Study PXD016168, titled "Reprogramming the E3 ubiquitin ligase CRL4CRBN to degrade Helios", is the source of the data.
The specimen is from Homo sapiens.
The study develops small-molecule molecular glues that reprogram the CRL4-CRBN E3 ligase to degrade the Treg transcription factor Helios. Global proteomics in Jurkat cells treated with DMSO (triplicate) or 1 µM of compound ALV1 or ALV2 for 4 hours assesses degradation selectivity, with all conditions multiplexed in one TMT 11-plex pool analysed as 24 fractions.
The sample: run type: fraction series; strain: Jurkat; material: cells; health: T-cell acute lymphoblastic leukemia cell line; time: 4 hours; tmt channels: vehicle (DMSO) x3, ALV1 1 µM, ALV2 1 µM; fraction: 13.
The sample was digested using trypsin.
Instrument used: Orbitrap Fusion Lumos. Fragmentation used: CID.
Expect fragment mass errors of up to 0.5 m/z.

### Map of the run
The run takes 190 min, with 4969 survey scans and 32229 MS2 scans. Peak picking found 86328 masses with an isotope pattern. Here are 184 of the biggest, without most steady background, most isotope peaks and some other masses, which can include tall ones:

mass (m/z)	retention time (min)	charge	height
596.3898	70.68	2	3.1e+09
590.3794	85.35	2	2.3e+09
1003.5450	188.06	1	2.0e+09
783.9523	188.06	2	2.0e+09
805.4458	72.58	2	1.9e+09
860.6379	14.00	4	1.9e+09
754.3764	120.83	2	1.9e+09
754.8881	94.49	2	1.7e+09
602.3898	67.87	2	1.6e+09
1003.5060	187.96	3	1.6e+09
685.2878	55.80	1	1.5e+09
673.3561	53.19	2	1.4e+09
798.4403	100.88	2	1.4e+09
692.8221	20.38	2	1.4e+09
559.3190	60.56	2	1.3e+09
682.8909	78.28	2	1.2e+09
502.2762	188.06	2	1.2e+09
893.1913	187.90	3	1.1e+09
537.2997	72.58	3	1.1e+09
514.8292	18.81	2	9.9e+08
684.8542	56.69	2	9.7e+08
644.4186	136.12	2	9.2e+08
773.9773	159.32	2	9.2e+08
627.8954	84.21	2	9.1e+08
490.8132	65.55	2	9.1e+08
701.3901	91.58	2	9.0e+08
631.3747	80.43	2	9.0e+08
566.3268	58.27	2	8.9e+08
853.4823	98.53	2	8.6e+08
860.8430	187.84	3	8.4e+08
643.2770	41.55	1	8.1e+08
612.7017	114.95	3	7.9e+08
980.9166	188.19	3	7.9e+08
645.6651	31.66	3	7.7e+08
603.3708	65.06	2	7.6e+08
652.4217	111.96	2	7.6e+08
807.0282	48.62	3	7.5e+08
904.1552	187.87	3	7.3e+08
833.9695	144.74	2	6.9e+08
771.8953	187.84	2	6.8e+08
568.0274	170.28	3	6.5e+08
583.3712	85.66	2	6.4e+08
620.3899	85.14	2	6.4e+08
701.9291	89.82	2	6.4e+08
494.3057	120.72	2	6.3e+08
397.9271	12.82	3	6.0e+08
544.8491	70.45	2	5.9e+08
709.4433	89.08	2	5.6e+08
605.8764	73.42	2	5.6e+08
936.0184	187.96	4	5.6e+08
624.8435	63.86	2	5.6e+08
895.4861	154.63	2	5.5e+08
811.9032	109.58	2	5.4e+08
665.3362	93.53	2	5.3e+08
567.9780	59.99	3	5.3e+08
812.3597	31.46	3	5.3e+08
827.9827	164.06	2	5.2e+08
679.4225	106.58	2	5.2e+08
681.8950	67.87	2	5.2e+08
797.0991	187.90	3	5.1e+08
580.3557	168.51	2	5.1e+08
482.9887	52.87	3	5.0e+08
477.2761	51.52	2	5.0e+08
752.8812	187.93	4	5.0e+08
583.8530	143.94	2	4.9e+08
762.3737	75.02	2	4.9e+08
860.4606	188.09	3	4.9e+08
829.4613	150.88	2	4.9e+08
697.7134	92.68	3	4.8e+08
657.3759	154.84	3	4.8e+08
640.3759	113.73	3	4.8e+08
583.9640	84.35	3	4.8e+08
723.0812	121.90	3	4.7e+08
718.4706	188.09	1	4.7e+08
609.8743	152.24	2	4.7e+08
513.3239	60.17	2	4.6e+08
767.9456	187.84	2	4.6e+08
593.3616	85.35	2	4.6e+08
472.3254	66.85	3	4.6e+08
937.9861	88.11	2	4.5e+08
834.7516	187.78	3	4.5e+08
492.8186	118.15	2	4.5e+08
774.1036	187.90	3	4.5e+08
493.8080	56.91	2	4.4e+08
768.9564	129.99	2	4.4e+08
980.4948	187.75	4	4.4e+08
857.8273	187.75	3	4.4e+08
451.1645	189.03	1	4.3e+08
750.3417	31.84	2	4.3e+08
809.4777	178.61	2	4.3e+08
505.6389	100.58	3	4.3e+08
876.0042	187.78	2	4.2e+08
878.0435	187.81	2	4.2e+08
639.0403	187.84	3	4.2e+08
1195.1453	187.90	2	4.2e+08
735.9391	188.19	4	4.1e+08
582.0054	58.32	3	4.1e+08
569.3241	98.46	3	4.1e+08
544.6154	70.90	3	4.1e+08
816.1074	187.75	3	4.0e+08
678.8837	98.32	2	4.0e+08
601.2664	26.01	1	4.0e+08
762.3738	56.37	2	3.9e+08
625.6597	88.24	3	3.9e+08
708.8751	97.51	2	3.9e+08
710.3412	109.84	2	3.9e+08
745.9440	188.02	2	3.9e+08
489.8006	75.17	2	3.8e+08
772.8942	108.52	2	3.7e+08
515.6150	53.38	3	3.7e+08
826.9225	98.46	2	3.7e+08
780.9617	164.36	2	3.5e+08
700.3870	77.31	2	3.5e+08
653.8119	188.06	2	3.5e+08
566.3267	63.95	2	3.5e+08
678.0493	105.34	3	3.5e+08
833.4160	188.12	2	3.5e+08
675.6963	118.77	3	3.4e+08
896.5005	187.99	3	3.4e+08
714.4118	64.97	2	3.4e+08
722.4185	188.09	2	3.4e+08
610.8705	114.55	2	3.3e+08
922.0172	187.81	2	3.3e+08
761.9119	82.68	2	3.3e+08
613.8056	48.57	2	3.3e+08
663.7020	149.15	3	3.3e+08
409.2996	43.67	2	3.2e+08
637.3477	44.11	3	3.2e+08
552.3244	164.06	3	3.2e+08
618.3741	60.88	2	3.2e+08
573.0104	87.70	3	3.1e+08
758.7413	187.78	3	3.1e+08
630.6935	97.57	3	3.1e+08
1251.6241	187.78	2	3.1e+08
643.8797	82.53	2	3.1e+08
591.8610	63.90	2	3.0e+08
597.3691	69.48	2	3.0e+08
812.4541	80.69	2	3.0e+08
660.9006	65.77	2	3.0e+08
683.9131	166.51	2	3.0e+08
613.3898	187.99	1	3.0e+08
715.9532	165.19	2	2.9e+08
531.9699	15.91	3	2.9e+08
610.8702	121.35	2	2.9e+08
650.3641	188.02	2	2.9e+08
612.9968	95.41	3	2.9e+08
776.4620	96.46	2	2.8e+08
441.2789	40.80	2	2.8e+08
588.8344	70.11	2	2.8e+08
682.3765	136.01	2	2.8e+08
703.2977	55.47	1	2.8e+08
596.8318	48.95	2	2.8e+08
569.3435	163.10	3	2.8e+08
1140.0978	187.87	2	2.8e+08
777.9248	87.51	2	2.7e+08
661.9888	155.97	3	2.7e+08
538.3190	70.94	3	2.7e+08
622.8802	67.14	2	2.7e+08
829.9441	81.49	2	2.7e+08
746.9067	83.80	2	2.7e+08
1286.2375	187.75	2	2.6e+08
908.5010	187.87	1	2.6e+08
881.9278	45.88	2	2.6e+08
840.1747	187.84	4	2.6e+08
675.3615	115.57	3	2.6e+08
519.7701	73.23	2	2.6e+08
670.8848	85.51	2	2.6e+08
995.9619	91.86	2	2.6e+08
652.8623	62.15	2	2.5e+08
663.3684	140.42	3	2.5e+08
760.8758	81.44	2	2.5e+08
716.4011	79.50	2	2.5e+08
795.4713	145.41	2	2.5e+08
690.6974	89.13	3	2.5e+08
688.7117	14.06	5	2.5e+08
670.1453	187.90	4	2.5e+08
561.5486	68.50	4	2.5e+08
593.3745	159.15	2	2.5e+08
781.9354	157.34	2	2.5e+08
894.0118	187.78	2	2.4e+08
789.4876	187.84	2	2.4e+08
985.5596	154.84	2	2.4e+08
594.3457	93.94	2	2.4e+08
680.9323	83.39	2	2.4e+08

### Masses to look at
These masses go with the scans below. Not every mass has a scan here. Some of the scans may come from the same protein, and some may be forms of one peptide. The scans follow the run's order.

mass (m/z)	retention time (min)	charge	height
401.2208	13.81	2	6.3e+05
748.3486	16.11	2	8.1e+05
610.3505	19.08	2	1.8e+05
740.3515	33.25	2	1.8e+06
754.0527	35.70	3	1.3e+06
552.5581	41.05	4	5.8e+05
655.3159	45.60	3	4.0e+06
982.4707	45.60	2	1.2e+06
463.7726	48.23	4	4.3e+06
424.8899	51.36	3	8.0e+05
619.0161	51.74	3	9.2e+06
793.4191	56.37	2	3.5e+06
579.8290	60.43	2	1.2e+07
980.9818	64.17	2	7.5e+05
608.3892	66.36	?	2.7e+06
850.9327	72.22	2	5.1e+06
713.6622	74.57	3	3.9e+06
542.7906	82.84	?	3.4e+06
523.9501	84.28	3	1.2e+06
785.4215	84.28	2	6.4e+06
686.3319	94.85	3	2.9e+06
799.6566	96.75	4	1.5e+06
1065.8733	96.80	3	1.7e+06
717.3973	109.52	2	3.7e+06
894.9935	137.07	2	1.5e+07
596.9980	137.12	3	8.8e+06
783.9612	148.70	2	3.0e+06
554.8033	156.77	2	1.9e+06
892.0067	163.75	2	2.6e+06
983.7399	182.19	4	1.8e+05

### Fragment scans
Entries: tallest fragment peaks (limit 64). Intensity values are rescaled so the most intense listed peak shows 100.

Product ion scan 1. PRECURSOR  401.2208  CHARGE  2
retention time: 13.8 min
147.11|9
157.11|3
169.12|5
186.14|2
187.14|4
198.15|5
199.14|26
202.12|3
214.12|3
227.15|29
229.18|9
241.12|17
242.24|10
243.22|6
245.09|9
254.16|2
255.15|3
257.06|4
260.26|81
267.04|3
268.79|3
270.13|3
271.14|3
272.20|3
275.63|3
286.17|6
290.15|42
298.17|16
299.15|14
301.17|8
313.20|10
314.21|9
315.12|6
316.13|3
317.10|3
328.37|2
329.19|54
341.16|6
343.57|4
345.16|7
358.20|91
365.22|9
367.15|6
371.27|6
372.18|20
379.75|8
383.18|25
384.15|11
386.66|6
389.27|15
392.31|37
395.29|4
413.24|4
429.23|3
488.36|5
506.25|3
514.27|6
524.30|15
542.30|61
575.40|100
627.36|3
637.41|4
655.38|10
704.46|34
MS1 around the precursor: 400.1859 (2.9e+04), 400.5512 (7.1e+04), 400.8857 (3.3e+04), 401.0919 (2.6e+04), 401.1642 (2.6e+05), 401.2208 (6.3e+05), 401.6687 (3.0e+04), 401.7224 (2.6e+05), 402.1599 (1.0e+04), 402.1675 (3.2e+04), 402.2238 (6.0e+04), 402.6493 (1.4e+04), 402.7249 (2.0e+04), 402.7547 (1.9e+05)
Ion assignments: no assignments
Suggested sequence: unassigned

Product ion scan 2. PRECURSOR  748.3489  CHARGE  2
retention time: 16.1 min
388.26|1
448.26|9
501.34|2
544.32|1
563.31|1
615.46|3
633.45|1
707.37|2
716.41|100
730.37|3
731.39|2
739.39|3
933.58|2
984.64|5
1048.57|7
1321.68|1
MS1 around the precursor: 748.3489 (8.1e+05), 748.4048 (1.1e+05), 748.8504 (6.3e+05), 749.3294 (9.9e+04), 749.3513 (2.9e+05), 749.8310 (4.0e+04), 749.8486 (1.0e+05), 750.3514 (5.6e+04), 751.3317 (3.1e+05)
Ion assignments:
- y(4), 448.26
- y(5) +D, 563.31
- b(4), 544.32
- b(7) +M[Oxidation]LE, 933.58
- b(8) +D, 1048.57
- b(11) +GSE, 1321.68
- prec-H2O^2, 739.39
Suggested sequence: [TMT6plex]-GAGEM[Oxidation]LEDGSER, very likely

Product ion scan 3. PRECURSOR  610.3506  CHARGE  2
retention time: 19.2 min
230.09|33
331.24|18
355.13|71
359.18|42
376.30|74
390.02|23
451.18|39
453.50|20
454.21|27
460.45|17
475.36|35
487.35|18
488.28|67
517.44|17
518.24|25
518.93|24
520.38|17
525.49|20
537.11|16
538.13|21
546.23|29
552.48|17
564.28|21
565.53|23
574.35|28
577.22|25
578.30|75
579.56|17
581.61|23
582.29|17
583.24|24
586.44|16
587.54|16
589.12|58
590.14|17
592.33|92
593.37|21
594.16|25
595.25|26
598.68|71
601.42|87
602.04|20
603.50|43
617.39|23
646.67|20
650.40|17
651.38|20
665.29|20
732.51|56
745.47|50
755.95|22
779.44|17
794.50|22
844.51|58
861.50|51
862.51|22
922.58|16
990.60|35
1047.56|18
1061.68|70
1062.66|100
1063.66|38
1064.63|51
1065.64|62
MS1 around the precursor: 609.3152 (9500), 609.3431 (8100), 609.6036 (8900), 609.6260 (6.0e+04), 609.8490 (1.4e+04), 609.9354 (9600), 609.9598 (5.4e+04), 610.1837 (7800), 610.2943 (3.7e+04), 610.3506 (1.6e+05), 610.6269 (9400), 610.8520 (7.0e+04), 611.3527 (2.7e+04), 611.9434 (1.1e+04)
Ion assignments:
- y(1) +K[TMT6plex], 376.30
- y(2) +V, 475.36
- y(4) +AG, 603.50
- y(5) +E, 732.51
- y(6) +E, 861.50
- b(1) +[TMT6plex]-E, 359.18
- b(2) +E, 488.28
- b(3) +E, 617.39
- b(5) +AG, 745.47
- b(6) +V, 844.51
- y(4)-NH3, 586.44
- a(1), 331.24
- prec-H2O^2, 601.42
- y(6) 13C, 862.51
Suggested sequence: [TMT6plex]-EEEAGVK[TMT6plex], toss-up

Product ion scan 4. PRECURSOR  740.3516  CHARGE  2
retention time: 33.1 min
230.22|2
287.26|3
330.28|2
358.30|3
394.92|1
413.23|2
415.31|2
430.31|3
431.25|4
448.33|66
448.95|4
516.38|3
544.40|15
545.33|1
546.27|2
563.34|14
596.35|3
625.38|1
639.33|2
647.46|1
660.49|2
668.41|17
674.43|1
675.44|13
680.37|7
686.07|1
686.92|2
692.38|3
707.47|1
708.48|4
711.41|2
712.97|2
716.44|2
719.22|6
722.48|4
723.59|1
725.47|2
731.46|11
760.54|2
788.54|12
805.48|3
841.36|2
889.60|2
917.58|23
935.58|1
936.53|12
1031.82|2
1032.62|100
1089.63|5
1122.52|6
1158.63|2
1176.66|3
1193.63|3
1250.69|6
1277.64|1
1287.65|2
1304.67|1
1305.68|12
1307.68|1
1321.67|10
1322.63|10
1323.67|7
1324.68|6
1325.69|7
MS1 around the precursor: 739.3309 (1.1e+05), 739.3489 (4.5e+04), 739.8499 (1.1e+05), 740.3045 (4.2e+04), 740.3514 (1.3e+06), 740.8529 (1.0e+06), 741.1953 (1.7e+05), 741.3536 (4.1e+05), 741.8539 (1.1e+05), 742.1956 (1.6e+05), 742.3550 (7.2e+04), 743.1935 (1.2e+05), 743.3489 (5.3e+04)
Against scan 2, the neutral mass is about 15.99 Da lighter. Recurring here: scan 2's b(4), y(4) and y(5). Moved by the same mass: scan 2's b(7) to 917.58, b(8) to 1032.62, b(11) to 1305.68.
Ion assignments:
- y(4), 448.33
- y(5) +D, 563.34
- y(6) +E, 692.38
- y(7) +L, 805.48
- y(8) +M, 936.53
- y(10) +GE, 1122.52
- y(11) +A, 1193.63
- b(2) +[TMT6plex]-GA, 358.30
- b(4) +GE, 544.40
- b(5) +M, 675.44
- b(6) +L, 788.54
- b(7) +E, 917.58
- b(8) +D, 1032.62
- b(9) +G, 1089.63
- b(10) +S, 1176.66
- b(11) +E, 1305.68
- y(4)-H2O, 430.31
- y(4)-NH3, 431.25
- a(4), 516.38
- a(7), 889.60
- prec-H2O^2, 731.46
Suggested sequence: [TMT6plex]-GAGEMLEDGSER, near certain

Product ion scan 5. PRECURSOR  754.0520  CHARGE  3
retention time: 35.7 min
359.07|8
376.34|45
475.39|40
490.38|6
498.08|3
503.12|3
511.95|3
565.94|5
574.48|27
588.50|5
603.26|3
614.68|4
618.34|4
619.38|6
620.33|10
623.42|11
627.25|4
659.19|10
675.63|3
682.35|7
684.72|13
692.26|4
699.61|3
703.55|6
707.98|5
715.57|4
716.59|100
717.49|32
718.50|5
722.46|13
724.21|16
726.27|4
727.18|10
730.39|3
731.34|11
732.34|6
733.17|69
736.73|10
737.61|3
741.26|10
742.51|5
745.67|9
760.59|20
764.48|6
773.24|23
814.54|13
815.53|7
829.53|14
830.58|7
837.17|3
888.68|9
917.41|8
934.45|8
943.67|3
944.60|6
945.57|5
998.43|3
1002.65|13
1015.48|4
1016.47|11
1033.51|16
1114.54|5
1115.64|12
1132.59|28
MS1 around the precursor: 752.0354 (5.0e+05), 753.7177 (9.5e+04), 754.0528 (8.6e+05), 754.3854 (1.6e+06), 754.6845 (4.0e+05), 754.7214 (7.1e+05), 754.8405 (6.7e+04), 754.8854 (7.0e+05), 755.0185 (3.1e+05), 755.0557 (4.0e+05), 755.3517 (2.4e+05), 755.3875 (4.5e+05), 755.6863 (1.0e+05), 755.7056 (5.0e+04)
Ion assignments:
- y(1) +K[TMT6plex], 376.34
- y(2) +N, 490.38
- y(3) +E, 619.38
- y(5) +LP, 829.53
- y(6) +D, 944.60
- y(9)^2 +M[Oxidation]EE, 675.63
- y(10)^2 +P, 724.21
- y(12)^2 +PE, 837.17
- b(3) +ETK[TMT6plex], 588.50
- b(5) +PE, 814.54
- b(9)^2, 659.19
- b(11)^2 +DL, 773.24
- y(4) or b(10)^2, 716.59
- b(5) 13C, 815.53
- y(5) 13C, 830.58
Suggested sequence: ETK[TMT6plex]PEPM[Oxidation]EEDLPENK[TMT6plex], near certain

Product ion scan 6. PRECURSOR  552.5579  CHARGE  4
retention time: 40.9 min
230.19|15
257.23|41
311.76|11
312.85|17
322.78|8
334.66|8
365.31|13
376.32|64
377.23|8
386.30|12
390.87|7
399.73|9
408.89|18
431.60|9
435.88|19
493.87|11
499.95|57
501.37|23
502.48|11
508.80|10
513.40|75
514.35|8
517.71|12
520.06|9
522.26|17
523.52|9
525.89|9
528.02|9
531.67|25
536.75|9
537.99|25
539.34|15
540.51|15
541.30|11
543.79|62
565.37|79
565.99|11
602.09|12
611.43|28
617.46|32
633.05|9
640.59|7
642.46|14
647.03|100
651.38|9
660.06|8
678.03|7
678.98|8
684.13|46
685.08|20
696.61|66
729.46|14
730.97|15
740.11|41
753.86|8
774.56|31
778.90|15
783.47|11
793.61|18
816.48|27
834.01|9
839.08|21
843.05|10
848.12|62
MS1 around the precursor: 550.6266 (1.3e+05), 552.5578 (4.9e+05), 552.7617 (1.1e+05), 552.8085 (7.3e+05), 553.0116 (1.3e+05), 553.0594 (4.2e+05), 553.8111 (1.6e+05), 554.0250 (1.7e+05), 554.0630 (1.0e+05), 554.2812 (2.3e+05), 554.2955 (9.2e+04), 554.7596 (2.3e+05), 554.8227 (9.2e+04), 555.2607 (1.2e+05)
Ion assignments:
- y(1) +K[TMT6plex], 376.32
- y(2) +H, 513.40
- y(2)^2, 257.23
- y(3) +E, 642.46
- y(4) +S, 729.46
- y(5) +S, 816.48
- b(2)^2 +[TMT6plex]-GK[TMT6plex], 322.78
- b(4)^2 +PE, 435.88
- b(5)^2 +Q, 499.95
- b(6)^2 +M, 565.37
- b(7)^2 +Y, 647.03
- b(8)^2 +V, 696.61
- b(9)^2 +S, 740.11
- b(10)^2 +S, 783.47
- b(11)^2 +E, 848.12
- y(1) 13C, 377.23
- y(2) 13C, 514.35
Suggested sequence: [TMT6plex]-GK[TMT6plex]PEQMYVSSEHK[TMT6plex], near certain

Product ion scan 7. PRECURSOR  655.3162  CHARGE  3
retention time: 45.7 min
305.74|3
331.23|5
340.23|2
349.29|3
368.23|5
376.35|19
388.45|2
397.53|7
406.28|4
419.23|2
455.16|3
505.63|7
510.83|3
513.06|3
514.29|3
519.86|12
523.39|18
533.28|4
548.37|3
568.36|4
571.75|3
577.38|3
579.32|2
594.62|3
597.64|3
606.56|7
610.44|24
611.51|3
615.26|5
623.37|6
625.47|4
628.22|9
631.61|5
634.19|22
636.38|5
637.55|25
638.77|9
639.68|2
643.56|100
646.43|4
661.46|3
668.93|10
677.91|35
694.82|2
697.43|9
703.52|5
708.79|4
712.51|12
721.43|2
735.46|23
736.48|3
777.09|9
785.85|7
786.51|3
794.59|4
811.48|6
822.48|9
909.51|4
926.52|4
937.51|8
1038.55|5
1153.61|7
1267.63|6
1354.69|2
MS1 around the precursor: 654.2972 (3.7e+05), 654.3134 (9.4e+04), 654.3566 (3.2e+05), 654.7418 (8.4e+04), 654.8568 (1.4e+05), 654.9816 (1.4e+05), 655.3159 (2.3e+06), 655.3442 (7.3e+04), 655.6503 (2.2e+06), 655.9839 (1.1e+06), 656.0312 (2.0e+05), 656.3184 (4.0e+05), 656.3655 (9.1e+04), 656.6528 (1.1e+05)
Ion assignments:
- y(1) +K[TMT6plex], 376.35
- y(2) +M[Oxidation], 523.39
- y(3) +S, 610.44
- y(3)^2, 305.74
- y(4) +S, 697.43
- y(4)^2, 349.29
- y(5) +N, 811.48
- y(5)^2, 406.28
- y(6) +D, 926.52
- y(8)^2 +DT, 571.75
- y(9)^2 +S, 615.26
- b(3) +[TMT6plex]-DFS, 579.32
- b(4) +G, 636.38
- b(5) +V, 735.46
- b(6) +S, 822.48
- b(7) +D, 937.51
- b(8) +T, 1038.55
- b(8)^2, 519.86
- b(9) +D, 1153.61
- b(9)^2, 577.38
- b(10) +N, 1267.63
- b(10)^2, 634.19
- b(11) +S, 1354.69
- b(11)^2, 677.91
- b(12)^2 +S, 721.43
- b(8)-H2O^2, 510.83
- b(9)-H2O^2, 568.36
- b(11)-H2O^2, 668.93
- b(12)-H2O^2, 712.51
- b(13)-H2O^2, 785.85
- y(3) 13C, 611.51
- b(5) 13C, 736.48
Suggested sequence: [TMT6plex]-DFSGVSDTDNSSM[Oxidation]K[TMT6plex], near certain

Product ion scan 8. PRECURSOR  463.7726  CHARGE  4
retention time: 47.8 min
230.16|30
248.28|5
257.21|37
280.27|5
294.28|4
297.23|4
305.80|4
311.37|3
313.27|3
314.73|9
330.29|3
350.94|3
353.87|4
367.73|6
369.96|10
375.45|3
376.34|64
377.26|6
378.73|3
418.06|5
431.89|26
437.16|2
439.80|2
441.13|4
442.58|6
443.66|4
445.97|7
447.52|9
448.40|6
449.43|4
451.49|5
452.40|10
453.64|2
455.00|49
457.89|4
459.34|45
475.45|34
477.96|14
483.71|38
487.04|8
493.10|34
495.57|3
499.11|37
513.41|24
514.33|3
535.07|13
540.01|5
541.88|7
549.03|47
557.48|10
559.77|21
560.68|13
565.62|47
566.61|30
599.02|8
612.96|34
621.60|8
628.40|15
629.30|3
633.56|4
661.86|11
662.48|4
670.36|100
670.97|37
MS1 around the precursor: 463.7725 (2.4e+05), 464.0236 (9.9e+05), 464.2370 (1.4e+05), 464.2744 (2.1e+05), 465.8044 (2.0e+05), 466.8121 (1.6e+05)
Ion assignments:
- y(1) +K[TMT6plex], 376.34
- y(2) +H, 513.41
- y(2)^2, 257.21
- y(3) +D, 628.40
- y(3)^2, 314.73
- y(5)^2 +FQ, 452.40
- y(7)^2 +QS, 559.77
- b(3)^2 +[TMT6plex]-K[TMT6plex]FQ, 431.89
- b(4)^2 +S, 475.45
- b(5)^2 +F, 549.03
- b(6)^2 +Q, 612.96
- b(7)^2 +D, 670.36
- b(8)^3 +H, 493.10
- y(4)-H2O^2, 369.96
- prec-H2O^4, 459.34
- y(1) 13C, 377.26
- y(2) 13C, 514.33
- y(3) 13C, 629.30
Suggested sequence: [TMT6plex]-K[TMT6plex]FQSFQDHK[TMT6plex], near certain

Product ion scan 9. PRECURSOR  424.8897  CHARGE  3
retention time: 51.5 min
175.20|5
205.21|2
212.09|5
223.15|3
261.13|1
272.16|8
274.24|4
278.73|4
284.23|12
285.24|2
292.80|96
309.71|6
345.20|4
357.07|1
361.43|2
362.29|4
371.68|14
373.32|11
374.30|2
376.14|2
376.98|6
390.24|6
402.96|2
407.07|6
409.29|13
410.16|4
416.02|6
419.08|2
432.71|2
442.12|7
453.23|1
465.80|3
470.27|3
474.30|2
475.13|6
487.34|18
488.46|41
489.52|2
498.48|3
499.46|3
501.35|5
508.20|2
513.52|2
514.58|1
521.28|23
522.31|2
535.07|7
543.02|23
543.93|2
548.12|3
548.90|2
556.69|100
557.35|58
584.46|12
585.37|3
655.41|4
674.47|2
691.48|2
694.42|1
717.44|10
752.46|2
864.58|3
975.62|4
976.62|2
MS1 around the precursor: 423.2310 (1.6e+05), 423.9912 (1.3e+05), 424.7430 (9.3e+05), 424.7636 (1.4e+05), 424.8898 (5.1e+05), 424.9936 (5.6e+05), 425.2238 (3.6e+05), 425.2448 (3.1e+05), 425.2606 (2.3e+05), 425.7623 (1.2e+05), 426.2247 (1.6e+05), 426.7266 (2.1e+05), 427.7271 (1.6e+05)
Ion assignments:
- y(1) +R, 175.20
- y(2) +P, 272.16
- y(3) +H, 409.29
- y(3)^2, 205.21
- y(4)^2 +F, 278.73
- y(5) +V, 655.41
- y(6) +P, 752.46
- y(6)^2, 376.98
- b(1) +[TMT6plex]-C[Carbamidomethyl], 390.24
- b(2) +M, 521.28
- b(4) +PV, 717.44
- b(5) +F, 864.58
- b(6)^2 +H, 501.35
- a(1), 362.29
- y(3) 13C, 410.16
- b(2) 13C, 522.31
Suggested sequence: [TMT6plex]-C[Carbamidomethyl]MPVFHPR, near certain

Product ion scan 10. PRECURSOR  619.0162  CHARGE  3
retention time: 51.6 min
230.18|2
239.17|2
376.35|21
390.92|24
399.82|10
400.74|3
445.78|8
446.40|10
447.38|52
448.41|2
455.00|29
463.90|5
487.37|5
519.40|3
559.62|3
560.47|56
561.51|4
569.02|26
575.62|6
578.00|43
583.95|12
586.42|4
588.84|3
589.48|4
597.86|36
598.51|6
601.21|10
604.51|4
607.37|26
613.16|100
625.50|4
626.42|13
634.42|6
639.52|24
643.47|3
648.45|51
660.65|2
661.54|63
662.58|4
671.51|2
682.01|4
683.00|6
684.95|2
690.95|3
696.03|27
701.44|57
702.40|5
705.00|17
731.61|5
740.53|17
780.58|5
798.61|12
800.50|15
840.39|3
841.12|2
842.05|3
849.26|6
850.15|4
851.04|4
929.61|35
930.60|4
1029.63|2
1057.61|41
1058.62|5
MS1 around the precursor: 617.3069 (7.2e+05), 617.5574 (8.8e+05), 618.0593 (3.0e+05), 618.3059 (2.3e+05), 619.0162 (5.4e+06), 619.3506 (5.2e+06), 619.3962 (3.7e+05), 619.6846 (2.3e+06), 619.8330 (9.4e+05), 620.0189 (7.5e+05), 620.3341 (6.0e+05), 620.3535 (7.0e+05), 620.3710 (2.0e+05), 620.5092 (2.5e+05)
Ion assignments:
- y(1) +K[TMT6plex], 376.35
- y(2) +A, 447.38
- y(3) +L, 560.47
- y(4) +T, 661.54
- y(5) +H, 798.61
- y(5)^2, 399.82
- y(6)^2 +Q, 463.90
- y(8)^2 +VE, 578.00
- y(10)^2 +VD, 684.95
- b(3) +[TMT6plex]-AGE, 487.37
- b(4) +V, 586.42
- b(5) +D, 701.44
- b(6) +V, 800.50
- b(7) +E, 929.61
- b(8) +Q, 1057.61
- b(9)^2 +H, 597.86
- b(10)^2 +T, 648.45
- b(11)^2 +L, 705.00
- y(4)-H2O, 643.47
- y(5)-H2O, 780.58
- y(6)-H2O^2, 455.00
- y(8)-H2O^2, 569.02
- y(9)-H2O^2, 626.42
- b(10)-H2O^2, 639.52
- b(11)-H2O^2, 696.03
- b(12)^2 or y(11)-H2O^2, 740.53
- prec-H2O^3, 613.16
- y(2) 13C, 448.41
- y(3) 13C, 561.51
- y(4) 13C, 662.58
- b(5) 13C, 702.40
- b(7) 13C, 930.60
- b(8) 13C, 1058.62
Suggested sequence: [TMT6plex]-AGEVDVEQHTLAK[TMT6plex], near certain

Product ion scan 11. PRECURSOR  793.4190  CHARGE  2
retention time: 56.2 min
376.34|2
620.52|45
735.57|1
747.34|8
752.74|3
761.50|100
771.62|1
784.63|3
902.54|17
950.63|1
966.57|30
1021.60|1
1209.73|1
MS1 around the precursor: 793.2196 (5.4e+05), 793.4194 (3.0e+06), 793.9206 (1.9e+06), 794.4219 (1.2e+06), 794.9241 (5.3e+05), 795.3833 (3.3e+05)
Ion assignments:
- y(1) +K[TMT6plex], 376.34
- y(3) +PF, 620.52
- y(4) +D, 735.57
- y(6) +NT, 950.63
- y(9) +STA, 1209.73
- b(7), 966.57
- prec-H2O^2, 784.63
Suggested sequence: [TMT6plex]-M[Oxidation]STANTDPFK[TMT6plex], near certain

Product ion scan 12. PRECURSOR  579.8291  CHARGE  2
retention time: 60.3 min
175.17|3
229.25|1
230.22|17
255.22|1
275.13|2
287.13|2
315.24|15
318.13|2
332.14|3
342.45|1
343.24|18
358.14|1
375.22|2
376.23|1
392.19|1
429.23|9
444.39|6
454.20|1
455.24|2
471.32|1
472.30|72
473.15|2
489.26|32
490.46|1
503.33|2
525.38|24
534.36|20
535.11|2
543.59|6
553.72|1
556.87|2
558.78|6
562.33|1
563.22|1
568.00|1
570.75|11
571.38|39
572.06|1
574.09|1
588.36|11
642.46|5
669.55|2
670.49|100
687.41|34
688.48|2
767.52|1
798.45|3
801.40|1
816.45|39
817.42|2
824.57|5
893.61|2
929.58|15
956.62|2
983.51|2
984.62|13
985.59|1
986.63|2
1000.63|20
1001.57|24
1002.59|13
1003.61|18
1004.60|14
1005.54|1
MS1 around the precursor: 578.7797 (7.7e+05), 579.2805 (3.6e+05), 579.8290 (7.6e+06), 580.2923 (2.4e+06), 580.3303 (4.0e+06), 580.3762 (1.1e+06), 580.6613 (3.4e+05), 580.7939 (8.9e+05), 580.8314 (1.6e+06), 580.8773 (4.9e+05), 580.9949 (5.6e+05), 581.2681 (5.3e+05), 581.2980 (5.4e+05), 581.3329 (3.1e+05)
Ion assignments:
- y(1) +R, 175.17
- y(4) +PGC[Carbamidomethyl], 489.26
- y(5) +V, 588.36
- y(6) +V, 687.41
- y(7) +E, 816.45
- b(1) +[TMT6plex]-L, 343.24
- b(2) +E, 472.30
- b(4) +VV, 670.49
- b(6) +PG, 824.57
- b(7) +C[Carbamidomethyl], 984.62
- y(7)-H2O, 798.45
- a(1), 315.24
- a(2), 444.39
- a(4), 642.46
- a(7), 956.62
- prec-H2O^2, 570.75
- b(2) 13C, 473.15
- y(4) 13C, 490.46
- y(6) 13C, 688.48
- y(7) 13C, 817.42
- b(7) 13C, 985.59
Suggested sequence: [TMT6plex]-LEVVPGC[Carbamidomethyl]R, near certain

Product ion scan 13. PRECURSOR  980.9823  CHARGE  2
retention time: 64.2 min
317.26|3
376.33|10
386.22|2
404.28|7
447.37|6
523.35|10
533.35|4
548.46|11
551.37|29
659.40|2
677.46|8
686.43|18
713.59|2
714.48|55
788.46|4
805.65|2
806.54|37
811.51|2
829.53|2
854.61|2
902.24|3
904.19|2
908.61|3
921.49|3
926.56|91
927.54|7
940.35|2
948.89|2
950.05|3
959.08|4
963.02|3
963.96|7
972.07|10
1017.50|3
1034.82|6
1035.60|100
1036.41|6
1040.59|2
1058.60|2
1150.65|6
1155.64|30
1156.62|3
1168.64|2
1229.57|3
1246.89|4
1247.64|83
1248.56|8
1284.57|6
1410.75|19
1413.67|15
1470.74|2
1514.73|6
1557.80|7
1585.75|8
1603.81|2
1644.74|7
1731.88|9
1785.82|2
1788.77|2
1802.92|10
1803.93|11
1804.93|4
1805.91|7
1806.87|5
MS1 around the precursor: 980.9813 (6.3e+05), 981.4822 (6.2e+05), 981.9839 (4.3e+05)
Ion assignments:
- y(2) +AK[TMT6plex], 447.37
- y(3) +T, 548.46
- y(4) +E, 677.46
- y(5) +Q[Deamidated], 806.54
- y(6) +D, 921.49
- y(8) +GG, 1035.60
- y(9) +D, 1150.65
- y(10) +P, 1247.64
- y(11) +Y, 1410.75
- y(13) +SF, 1644.74
- b(1) +[TMT6plex]-S, 317.26
- b(2) +S, 404.28
- b(3) +F, 551.37
- b(4) +Y, 714.48
- b(5) +P, 811.51
- b(6) +D, 926.56
- b(8) +GG, 1040.59
- b(9) +D, 1155.64
- b(10) +Q[Deamidated], 1284.57
- b(11) +E, 1413.67
- b(12) +T, 1514.73
- b(13) +A, 1585.75
- y(5)-H2O, 788.46
- y(8)-H2O, 1017.50
- y(10)-H2O, 1229.57
- b(2)-H2O, 386.22
- b(3)-H2O, 533.35
- b(6)-H2O, 908.61
- a(3), 523.35
- a(4), 686.43
- y(1) or a(2), 376.33
- prec-H2O^2, 972.07
- b(6) 13C, 927.54
- y(8) 13C, 1036.41
- b(9) 13C, 1156.62
- y(10) 13C, 1248.56
Suggested sequence: [TMT6plex]-SSFYPDGGDQ[Deamidated]ETAK[TMT6plex], near certain

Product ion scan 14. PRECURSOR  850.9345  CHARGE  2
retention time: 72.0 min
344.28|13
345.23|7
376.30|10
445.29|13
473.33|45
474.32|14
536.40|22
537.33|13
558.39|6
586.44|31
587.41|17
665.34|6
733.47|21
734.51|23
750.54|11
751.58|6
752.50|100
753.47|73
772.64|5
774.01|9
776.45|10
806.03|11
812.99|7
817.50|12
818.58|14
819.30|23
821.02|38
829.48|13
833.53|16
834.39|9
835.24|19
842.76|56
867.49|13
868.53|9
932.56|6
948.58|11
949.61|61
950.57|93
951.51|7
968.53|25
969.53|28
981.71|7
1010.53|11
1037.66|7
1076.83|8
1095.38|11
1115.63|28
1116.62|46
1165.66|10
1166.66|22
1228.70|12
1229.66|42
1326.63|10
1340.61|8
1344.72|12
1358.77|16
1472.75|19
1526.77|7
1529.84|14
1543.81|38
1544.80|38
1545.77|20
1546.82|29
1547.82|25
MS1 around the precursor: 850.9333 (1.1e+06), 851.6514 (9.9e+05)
Ion assignments:
- y(1) +K[TMT6plex], 376.30
- y(2) +C[Carbamidomethyl], 536.40
- y(3) +E, 665.34
- y(4) +S, 752.50
- y(5) +D, 867.49
- y(6) +T, 968.53
- y(7) +F, 1115.63
- y(8) +L, 1228.70
- b(1) +[TMT6plex]-N, 344.28
- b(2) +E, 473.33
- b(3) +L, 586.44
- b(4) +F, 733.47
- b(6) +TD, 949.61
- b(8) +SE, 1165.66
- y(4)-H2O, 734.51
- b(5)-NH3, 817.50
- b(6)-NH3, 932.56
- a(2), 445.29
- b(2) 13C, 474.32
- y(5) 13C, 868.53
Suggested sequence: [TMT6plex]-NELFTDSEC[Carbamidomethyl]K[TMT6plex], near certain

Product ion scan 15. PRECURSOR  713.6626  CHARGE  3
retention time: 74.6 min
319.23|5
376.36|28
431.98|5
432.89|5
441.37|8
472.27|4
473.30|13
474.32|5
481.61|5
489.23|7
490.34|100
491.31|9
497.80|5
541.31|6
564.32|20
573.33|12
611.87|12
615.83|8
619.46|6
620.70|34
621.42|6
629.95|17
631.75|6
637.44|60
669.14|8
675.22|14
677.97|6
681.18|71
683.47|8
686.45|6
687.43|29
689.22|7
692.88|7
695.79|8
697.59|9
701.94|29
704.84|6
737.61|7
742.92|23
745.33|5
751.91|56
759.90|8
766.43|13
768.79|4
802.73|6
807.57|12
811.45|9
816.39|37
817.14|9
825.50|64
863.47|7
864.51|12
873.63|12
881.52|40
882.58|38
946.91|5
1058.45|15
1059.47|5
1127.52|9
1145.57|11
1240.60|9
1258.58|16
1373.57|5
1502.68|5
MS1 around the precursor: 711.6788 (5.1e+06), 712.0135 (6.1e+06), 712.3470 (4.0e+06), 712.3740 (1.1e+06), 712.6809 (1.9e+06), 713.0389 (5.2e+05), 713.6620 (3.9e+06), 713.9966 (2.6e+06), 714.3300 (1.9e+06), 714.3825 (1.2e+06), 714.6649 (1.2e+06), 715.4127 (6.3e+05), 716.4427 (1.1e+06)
Ion assignments:
- y(1) +K[TMT6plex], 376.36
- y(2) +N, 490.34
- y(3) +F, 637.44
- y(3)^2, 319.23
- y(4) +E, 766.43
- y(5) +D, 881.52
- y(5)^2, 441.37
- y(6)^2 +I, 497.80
- y(7)^2 +S, 541.31
- b(6), 745.33
- b(9) +PSE, 1058.45
- b(10) +S, 1145.57
- b(10)^2, 573.33
- b(11) +I, 1258.58
- b(11)^2, 629.95
- b(12) +D, 1373.57
- b(12)^2, 687.43
- b(13) +E, 1502.68
- b(13)^2, 751.91
- b(14)^2 +F, 825.50
- y(2)-H2O, 472.27
- y(2)-NH3, 473.30
- y(3)-H2O, 619.46
- y(5)-H2O, 863.47
- y(5)-NH3, 864.51
- b(10)-H2O, 1127.52
- b(10)-H2O^2, 564.32
- b(11)-H2O, 1240.60
- b(11)-H2O^2, 620.70
- b(13)-H2O^2, 742.92
- b(14)-H2O^2, 816.39
- b(15)-H2O^2, 873.63
- y(2)-NH3 13C, 474.32
- y(2) 13C, 491.31
- b(9) 13C, 1059.47
Suggested sequence: DTFEHDPSESIDEFNK[TMT6plex], near certain

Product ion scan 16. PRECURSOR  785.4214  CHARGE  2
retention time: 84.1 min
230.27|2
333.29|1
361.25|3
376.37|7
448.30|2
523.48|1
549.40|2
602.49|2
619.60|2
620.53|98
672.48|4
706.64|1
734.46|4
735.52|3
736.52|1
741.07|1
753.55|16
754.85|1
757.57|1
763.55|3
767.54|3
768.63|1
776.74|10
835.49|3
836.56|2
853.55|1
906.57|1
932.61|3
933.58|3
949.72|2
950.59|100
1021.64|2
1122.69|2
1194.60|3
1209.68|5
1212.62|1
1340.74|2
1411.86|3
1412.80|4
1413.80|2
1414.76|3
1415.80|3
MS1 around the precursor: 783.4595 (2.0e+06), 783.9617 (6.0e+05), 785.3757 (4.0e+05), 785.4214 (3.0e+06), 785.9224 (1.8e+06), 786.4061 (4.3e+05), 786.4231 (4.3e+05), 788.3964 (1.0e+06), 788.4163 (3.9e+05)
Relative to scan 11, this peptide measures about 16.00 Da lighter. The peaks in common include scan 11's y(1), y(3), y(4), y(6) and y(9).
Ion assignments:
- y(1) +K[TMT6plex], 376.37
- y(2) +F, 523.48
- y(3) +P, 620.53
- y(4) +D, 735.52
- y(6) +NT, 950.59
- y(7) +A, 1021.64
- y(8) +T, 1122.69
- y(9) +S, 1209.68
- b(1) +[TMT6plex]-M, 361.25
- b(2) +S, 448.30
- b(3) +T, 549.40
- b(5) +AN, 734.46
- b(6) +T, 835.49
- b(9) +DPF, 1194.60
- a(1), 333.29
- prec-H2O^2, 776.74
- y(4) 13C, 736.52
Suggested sequence: [TMT6plex]-MSTANTDPFK[TMT6plex], near certain

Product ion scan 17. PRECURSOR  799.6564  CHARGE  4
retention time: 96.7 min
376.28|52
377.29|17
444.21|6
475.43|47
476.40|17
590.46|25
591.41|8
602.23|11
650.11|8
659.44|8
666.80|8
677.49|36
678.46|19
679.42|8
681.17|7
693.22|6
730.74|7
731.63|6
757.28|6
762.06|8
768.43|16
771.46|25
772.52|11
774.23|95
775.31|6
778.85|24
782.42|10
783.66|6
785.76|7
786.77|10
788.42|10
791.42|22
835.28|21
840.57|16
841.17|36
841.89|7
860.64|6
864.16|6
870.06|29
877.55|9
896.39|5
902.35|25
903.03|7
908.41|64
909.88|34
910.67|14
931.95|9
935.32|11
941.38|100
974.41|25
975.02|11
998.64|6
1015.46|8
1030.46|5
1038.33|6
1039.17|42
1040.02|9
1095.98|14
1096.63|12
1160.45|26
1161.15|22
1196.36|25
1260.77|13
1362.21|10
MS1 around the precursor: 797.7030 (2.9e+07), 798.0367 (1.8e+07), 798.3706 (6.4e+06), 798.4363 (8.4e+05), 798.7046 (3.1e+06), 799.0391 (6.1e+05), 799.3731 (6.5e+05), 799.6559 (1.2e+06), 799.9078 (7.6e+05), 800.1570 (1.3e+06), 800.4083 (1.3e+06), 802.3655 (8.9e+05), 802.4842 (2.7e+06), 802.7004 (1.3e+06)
Ion assignments:
- y(1) +K[TMT6plex], 376.28
- y(2) +V, 475.43
- y(3) +D, 590.46
- y(4) +S, 677.49
- y(6) +AE, 877.55
- b(5), 771.46
- b(12)^2, 909.88
- b(13)^2 +E, 974.41
- b(15)^2 +EN, 1095.98
- y(4)-H2O, 659.44
- y(5)-H2O, 788.42
- b(6)-H2O, 840.57
- y(1) 13C, 377.29
- y(2) 13C, 476.40
- y(3) 13C, 591.41
- y(4) 13C, 678.46
- b(5) 13C, 772.52
Suggested sequence: [TMT6plex]-ELDAISTNEEEK[TMT6plex]EENEAESDVK[TMT6plex], near certain

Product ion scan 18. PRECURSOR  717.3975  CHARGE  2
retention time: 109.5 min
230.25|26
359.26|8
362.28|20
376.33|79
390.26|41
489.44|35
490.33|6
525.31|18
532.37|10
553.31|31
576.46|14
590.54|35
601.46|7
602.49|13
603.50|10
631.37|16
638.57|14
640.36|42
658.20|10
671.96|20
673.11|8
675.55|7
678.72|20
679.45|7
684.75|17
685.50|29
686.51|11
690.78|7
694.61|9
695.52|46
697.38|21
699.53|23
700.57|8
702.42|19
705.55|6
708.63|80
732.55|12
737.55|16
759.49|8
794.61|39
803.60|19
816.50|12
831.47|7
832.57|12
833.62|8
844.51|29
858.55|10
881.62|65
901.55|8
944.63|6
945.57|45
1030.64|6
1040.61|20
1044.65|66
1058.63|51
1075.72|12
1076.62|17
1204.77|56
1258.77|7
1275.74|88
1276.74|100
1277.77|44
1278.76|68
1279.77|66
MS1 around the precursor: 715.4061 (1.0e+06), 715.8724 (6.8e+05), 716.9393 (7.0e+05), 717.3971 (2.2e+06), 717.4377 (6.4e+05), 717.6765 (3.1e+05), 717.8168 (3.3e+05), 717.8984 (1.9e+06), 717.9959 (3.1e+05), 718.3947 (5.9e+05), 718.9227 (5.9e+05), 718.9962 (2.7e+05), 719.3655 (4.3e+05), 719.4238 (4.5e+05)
Ion assignments:
- y(1) +K[TMT6plex], 376.33
- y(2) +L, 489.44
- y(3) +T, 590.54
- y(4) +F, 737.55
- y(5) +G, 794.61
- y(6) +S, 881.62
- y(7) +Y, 1044.65
- b(1) +[TMT6plex]-C[Carbamidomethyl], 390.26
- b(2) +Y, 553.31
- b(3) +S, 640.36
- b(4) +G, 697.38
- b(5) +F, 844.51
- b(6) +T, 945.57
- b(7) +L, 1058.63
- y(1)-NH3, 359.26
- b(4)-H2O, 679.45
- b(7)-H2O, 1040.61
- a(1), 362.28
- a(2), 525.31
- a(5), 816.50
- a(7), 1030.64
- prec-H2O^2, 708.63
- y(2) 13C, 490.33
Suggested sequence: [TMT6plex]-C[Carbamidomethyl]YSGFTLK[TMT6plex], near certain

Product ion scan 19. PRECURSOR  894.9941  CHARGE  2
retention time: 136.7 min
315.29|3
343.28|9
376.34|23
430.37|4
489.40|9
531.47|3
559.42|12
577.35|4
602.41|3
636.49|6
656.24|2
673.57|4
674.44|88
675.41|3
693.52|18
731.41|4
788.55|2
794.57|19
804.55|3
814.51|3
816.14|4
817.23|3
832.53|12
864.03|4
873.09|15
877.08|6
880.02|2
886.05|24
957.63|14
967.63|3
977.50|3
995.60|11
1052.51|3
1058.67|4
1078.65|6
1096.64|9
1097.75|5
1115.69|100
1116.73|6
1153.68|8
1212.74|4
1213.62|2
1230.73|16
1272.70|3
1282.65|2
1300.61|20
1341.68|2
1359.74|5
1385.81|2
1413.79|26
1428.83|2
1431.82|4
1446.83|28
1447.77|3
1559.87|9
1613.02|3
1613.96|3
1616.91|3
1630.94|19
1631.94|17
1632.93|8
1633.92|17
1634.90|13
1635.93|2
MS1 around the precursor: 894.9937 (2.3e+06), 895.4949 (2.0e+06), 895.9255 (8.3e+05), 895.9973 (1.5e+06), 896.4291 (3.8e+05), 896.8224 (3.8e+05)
Ion assignments:
- y(1) +K[TMT6plex], 376.34
- y(2) +I, 489.40
- y(3) +F, 636.49
- y(4) +G, 693.52
- y(5) +T, 794.57
- y(6) +Y, 957.63
- y(7) +T, 1058.67
- y(8) +G, 1115.69
- y(9) +D, 1230.73
- y(10) +E, 1359.74
- y(11) +S, 1446.83
- b(1) +[TMT6plex]-L, 343.28
- b(2) +S, 430.37
- b(3) +E, 559.42
- b(4) +D, 674.44
- b(5) +G, 731.41
- b(6) +T, 832.53
- b(7) +Y, 995.60
- b(8) +T, 1096.64
- b(9) +G, 1153.68
- b(10) +F, 1300.61
- b(11) +I, 1413.79
- y(9)-H2O, 1212.74
- y(10)-H2O, 1341.68
- y(11)-H2O, 1428.83
- b(6)-H2O, 814.51
- b(7)-H2O, 977.50
- b(8)-H2O, 1078.65
- b(10)-H2O, 1282.65
- a(1), 315.29
- a(3), 531.47
- a(6), 804.55
- a(7), 967.63
- a(10), 1272.70
- a(11), 1385.81
- prec-H2O^2, 886.05
- b(4) 13C, 675.41
- y(8) 13C, 1116.73
- y(11) 13C, 1447.77
Suggested sequence: [TMT6plex]-LSEDGTYTGFIK[TMT6plex], near certain

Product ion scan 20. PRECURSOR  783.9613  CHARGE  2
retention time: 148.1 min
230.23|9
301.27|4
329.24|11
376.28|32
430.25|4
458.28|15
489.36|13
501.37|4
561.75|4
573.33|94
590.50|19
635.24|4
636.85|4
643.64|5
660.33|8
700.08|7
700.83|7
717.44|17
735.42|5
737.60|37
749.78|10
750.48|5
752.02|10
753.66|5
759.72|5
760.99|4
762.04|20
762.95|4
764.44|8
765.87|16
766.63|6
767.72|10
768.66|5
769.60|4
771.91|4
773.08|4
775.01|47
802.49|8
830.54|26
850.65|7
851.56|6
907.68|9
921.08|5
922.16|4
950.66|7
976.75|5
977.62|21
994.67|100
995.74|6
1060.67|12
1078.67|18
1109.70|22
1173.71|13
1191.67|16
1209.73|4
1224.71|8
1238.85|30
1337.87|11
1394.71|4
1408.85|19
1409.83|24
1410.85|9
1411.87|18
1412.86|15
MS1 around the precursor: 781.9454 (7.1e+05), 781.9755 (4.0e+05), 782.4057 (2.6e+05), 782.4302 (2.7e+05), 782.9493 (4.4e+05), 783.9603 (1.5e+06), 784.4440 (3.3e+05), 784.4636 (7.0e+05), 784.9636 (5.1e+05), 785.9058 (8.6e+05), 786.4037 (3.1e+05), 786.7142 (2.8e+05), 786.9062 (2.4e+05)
Ion assignments:
- y(1) +K[TMT6plex], 376.28
- y(2) +I, 489.36
- y(3) +T, 590.50
- y(4) +F, 737.60
- y(5) +I, 850.65
- y(6) +G, 907.68
- y(7) +S, 994.67
- y(8) +D, 1109.70
- y(9) +E, 1238.85
- b(1) +[TMT6plex]-V, 329.24
- b(2) +E, 458.28
- b(3) +D, 573.33
- b(4) +S, 660.33
- b(5) +G, 717.44
- b(6) +I, 830.54
- b(7) +F, 977.62
- b(8) +T, 1078.67
- b(9) +I, 1191.67
- y(7)-H2O, 976.75
- b(8)-H2O, 1060.67
- b(9)-H2O, 1173.71
- a(1), 301.27
- a(2), 430.25
- a(6), 802.49
- prec-H2O^2, 775.01
- y(7) 13C, 995.74
Suggested sequence: [TMT6plex]-VEDSGIFTIK[TMT6plex], near certain

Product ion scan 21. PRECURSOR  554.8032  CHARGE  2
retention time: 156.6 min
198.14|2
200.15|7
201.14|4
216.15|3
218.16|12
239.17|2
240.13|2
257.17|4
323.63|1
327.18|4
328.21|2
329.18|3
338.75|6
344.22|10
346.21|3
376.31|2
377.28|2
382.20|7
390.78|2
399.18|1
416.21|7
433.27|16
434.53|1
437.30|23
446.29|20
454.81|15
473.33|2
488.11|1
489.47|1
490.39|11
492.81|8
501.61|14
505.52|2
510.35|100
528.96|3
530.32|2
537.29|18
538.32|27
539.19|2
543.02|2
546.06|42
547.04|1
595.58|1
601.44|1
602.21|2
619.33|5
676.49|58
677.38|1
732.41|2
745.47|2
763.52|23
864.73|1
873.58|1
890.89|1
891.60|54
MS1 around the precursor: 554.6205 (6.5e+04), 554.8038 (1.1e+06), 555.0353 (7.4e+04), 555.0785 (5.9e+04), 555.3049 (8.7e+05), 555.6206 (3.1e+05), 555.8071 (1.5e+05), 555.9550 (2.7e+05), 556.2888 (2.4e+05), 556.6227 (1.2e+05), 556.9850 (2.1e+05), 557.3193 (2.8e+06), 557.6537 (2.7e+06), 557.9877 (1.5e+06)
Ion assignments:
- y(2) +QA, 218.16
- y(3) +Q, 346.21
- y(4) +S, 433.27
- y(5) +W, 619.33
- b(1) +[TMT6plex]-F, 377.28
- b(2) +L, 490.39
- b(3) +W, 676.49
- b(4) +S, 763.52
- b(5) +Q, 891.60
- y(2)-H2O, 200.15
- y(3)-NH3, 329.18
- y(4)-NH3, 416.21
- prec-H2O^2, 546.06
- b(3) 13C, 677.38
Suggested sequence: [TMT6plex]-FLWSQQA, near certain

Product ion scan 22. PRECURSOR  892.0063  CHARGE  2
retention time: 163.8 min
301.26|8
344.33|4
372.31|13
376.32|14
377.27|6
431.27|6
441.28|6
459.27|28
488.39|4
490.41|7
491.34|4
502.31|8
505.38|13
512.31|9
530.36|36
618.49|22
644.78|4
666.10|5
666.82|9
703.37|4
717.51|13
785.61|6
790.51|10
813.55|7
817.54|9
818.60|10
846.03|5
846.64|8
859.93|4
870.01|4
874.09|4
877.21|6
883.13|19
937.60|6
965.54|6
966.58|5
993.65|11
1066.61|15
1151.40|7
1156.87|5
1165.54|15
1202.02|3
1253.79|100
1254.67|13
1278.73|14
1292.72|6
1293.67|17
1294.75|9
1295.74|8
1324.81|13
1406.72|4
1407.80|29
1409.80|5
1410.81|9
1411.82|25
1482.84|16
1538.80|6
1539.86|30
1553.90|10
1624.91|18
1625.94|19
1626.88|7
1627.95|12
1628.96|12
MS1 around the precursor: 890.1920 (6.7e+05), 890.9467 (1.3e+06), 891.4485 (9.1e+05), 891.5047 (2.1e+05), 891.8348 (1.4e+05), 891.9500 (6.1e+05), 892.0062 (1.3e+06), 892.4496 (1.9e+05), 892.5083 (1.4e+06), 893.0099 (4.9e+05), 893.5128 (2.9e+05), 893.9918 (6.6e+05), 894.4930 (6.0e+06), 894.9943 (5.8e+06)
Ion assignments:
- y(1) +K[TMT6plex], 376.32
- y(2) +E, 505.38
- y(3) +L, 618.49
- y(4) +V, 717.51
- y(5) +E, 846.64
- y(6) +F, 993.65
- y(8) +PY, 1253.79
- y(9) +A, 1324.81
- y(10) +S, 1411.82
- y(11) +A, 1482.84
- b(1) +[TMT6plex]-A, 301.26
- b(2) +A, 372.31
- b(3) +S, 459.27
- b(4) +A, 530.36
- b(6) +PY, 790.51
- b(7) +F, 937.60
- b(8) +E, 1066.61
- b(9) +V, 1165.54
- b(10) +L, 1278.73
- b(11) +E, 1407.80
- b(3)-H2O, 441.28
- b(4)-H2O, 512.31
- a(2), 344.33
- a(3), 431.27
- a(4), 502.31
- prec-H2O^2, 883.13
- y(8) 13C, 1254.67
Suggested sequence: [TMT6plex]-AASAPYFEVLEK[TMT6plex], near certain

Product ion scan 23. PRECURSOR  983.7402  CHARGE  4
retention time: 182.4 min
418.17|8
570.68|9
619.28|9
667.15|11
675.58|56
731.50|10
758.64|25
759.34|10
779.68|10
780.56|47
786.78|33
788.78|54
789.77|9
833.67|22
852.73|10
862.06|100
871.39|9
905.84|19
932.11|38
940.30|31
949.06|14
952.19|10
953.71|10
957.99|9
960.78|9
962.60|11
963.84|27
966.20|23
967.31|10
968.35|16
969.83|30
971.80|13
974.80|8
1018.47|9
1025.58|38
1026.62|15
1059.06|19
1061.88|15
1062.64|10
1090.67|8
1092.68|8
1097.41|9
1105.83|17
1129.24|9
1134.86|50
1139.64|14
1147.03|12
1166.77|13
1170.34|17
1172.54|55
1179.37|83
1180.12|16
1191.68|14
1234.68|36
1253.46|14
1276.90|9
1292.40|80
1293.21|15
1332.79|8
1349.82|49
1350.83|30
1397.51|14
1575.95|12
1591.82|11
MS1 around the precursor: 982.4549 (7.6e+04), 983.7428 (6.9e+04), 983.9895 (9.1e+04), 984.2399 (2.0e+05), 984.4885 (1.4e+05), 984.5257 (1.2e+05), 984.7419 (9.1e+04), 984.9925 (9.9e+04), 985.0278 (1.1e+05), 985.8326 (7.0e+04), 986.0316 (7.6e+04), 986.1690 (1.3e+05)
Ion assignments:
- y(4), 418.17
- y(7) +NIL, 758.64
- y(8) +I, 871.39
- y(9) +P, 968.35
- y(10) +G, 1025.58
- y(11) +N, 1139.64
- y(13) +PL, 1349.82
- y(13)^2, 675.58
- y(19)^2, 1018.47
- b(8)^2, 619.28
- b(14)^2, 949.06
- b(17)^2 +PES, 1105.83
- b(18)^3 +M[Oxidation], 786.78
- b(20)^2 +PE, 1292.40
- b(22)^2 +PL, 1397.51
- b(22)^3, 932.11
- b(26)^3, 1059.06
- b(28)^3 +NI, 1134.86
- b(29)^3 +L, 1172.54
- b(32)^3 +GEG, 1253.46
- y(13)-NH3, 1332.79
- b(11)^2 or y(15)^2, 788.78
- y(16)^2 or b(20)^3, 862.06
- y(17)^2 or b(13)^2, 905.84
- y(18)^2 or b(23)^3, 969.83
- y(20)^2 or b(16)^2, 1061.88
- b(18)-H2O^2 or y(22)-H2O^2, 1170.34
- y(22)^2 or b(18)^2, 1179.37
- b(30)^3 or y(32)^3, 1191.68
- y(15) or b(11), 1575.95
- y(10) 13C, 1026.62
- y(13) 13C, 1350.83
Suggested sequence: [TMT6plex]-MTEQHFPHPIQSFSPESM[Oxidation]PEPLNGPINILGEGR, near certain

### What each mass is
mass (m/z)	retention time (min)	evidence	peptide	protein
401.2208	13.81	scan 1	unknown	-
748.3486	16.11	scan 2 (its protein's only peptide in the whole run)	[TMT6plex]-GAGEM[Oxidation]LEDGSER	ANAPC16 (rests on one peptide)
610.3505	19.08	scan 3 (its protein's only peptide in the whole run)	[TMT6plex]-EEEAGVK[TMT6plex] (uncertain)	ARHGAP24, if the peptide is right (rests on one peptide)
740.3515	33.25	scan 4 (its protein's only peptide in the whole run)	[TMT6plex]-GAGEMLEDGSER	ANAPC16 (rests on one peptide)
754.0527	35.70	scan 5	ETK[TMT6plex]PEPM[Oxidation]EEDLPENK[TMT6plex]	STIP1
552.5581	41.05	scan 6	[TMT6plex]-GK[TMT6plex]PEQMYVSSEHK[TMT6plex]	HPS5
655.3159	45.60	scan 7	[TMT6plex]-DFSGVSDTDNSSM[Oxidation]K[TMT6plex]	HPS5
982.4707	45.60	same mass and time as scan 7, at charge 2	[TMT6plex]-DFSGVSDTDNSSM[Oxidation]K[TMT6plex]	HPS5
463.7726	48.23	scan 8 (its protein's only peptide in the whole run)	[TMT6plex]-K[TMT6plex]FQSFQDHK[TMT6plex]	FRG1 (rests on one peptide)
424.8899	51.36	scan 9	[TMT6plex]-C[Carbamidomethyl]MPVFHPR	PRMT5
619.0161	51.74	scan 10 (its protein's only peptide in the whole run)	[TMT6plex]-AGEVDVEQHTLAK[TMT6plex]	CCNB2 (rests on one peptide)
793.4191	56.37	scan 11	[TMT6plex]-M[Oxidation]STANTDPFK[TMT6plex]	TUBGCP2
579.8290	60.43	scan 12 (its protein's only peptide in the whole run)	[TMT6plex]-LEVVPGC[Carbamidomethyl]R	SAC3D1 (rests on one peptide)
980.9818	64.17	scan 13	[TMT6plex]-SSFYPDGGDQ[Deamidated]ETAK[TMT6plex]	BCLAF1
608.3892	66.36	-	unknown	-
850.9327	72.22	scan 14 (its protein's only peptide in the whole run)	[TMT6plex]-NELFTDSEC[Carbamidomethyl]K[TMT6plex]	MLYCD (rests on one peptide)
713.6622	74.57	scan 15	DTFEHDPSESIDEFNK[TMT6plex]	BCLAF1
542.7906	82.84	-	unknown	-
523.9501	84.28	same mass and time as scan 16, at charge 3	[TMT6plex]-MSTANTDPFK[TMT6plex]	TUBGCP2
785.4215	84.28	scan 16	[TMT6plex]-MSTANTDPFK[TMT6plex]	TUBGCP2
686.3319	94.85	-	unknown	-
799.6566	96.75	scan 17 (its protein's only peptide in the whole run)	[TMT6plex]-ELDAISTNEEEK[TMT6plex]EENEAESDVK[TMT6plex]	PRIM1 (rests on one peptide)
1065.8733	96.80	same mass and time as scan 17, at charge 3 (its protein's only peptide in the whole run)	[TMT6plex]-ELDAISTNEEEK[TMT6plex]EENEAESDVK[TMT6plex]	PRIM1 (rests on one peptide)
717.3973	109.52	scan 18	[TMT6plex]-C[Carbamidomethyl]YSGFTLK[TMT6plex]	CR2
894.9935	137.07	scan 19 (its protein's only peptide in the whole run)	[TMT6plex]-LSEDGTYTGFIK[TMT6plex]	RASSF5 (rests on one peptide)
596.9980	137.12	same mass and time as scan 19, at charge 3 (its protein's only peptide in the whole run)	[TMT6plex]-LSEDGTYTGFIK[TMT6plex]	RASSF5 (rests on one peptide)
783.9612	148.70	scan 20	[TMT6plex]-VEDSGIFTIK[TMT6plex]	MAN2A1
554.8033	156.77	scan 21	[TMT6plex]-FLWSQQA	HPS5
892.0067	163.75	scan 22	[TMT6plex]-AASAPYFEVLEK[TMT6plex]	TUBGCP2
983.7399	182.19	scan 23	[TMT6plex]-MTEQHFPHPIQSFSPESM[Oxidation]PEPLNGPINILGEGR	PFAS

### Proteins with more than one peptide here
- Scans 6, 7 and 21: 3 peptides of BLOC-2 complex member HPS5 (HPS5, Q9UPZ3). These scans cover residues 110-122, 655-668 and 1123-1129 of its 1129 residues.
- Scans 11, 16 and 22: 2 peptides of Gamma-tubulin complex component 2 (TUBGCP2, Q9BSJ2). These scans cover residues 382-393 and 561-570 of its 902 residues.
- Scans 13 and 15: 2 peptides of Bcl-2-associated transcription factor 1 (BCLAF1, Q9NYF8). These scans cover residues 189-204 and 319-332 of its 920 residues.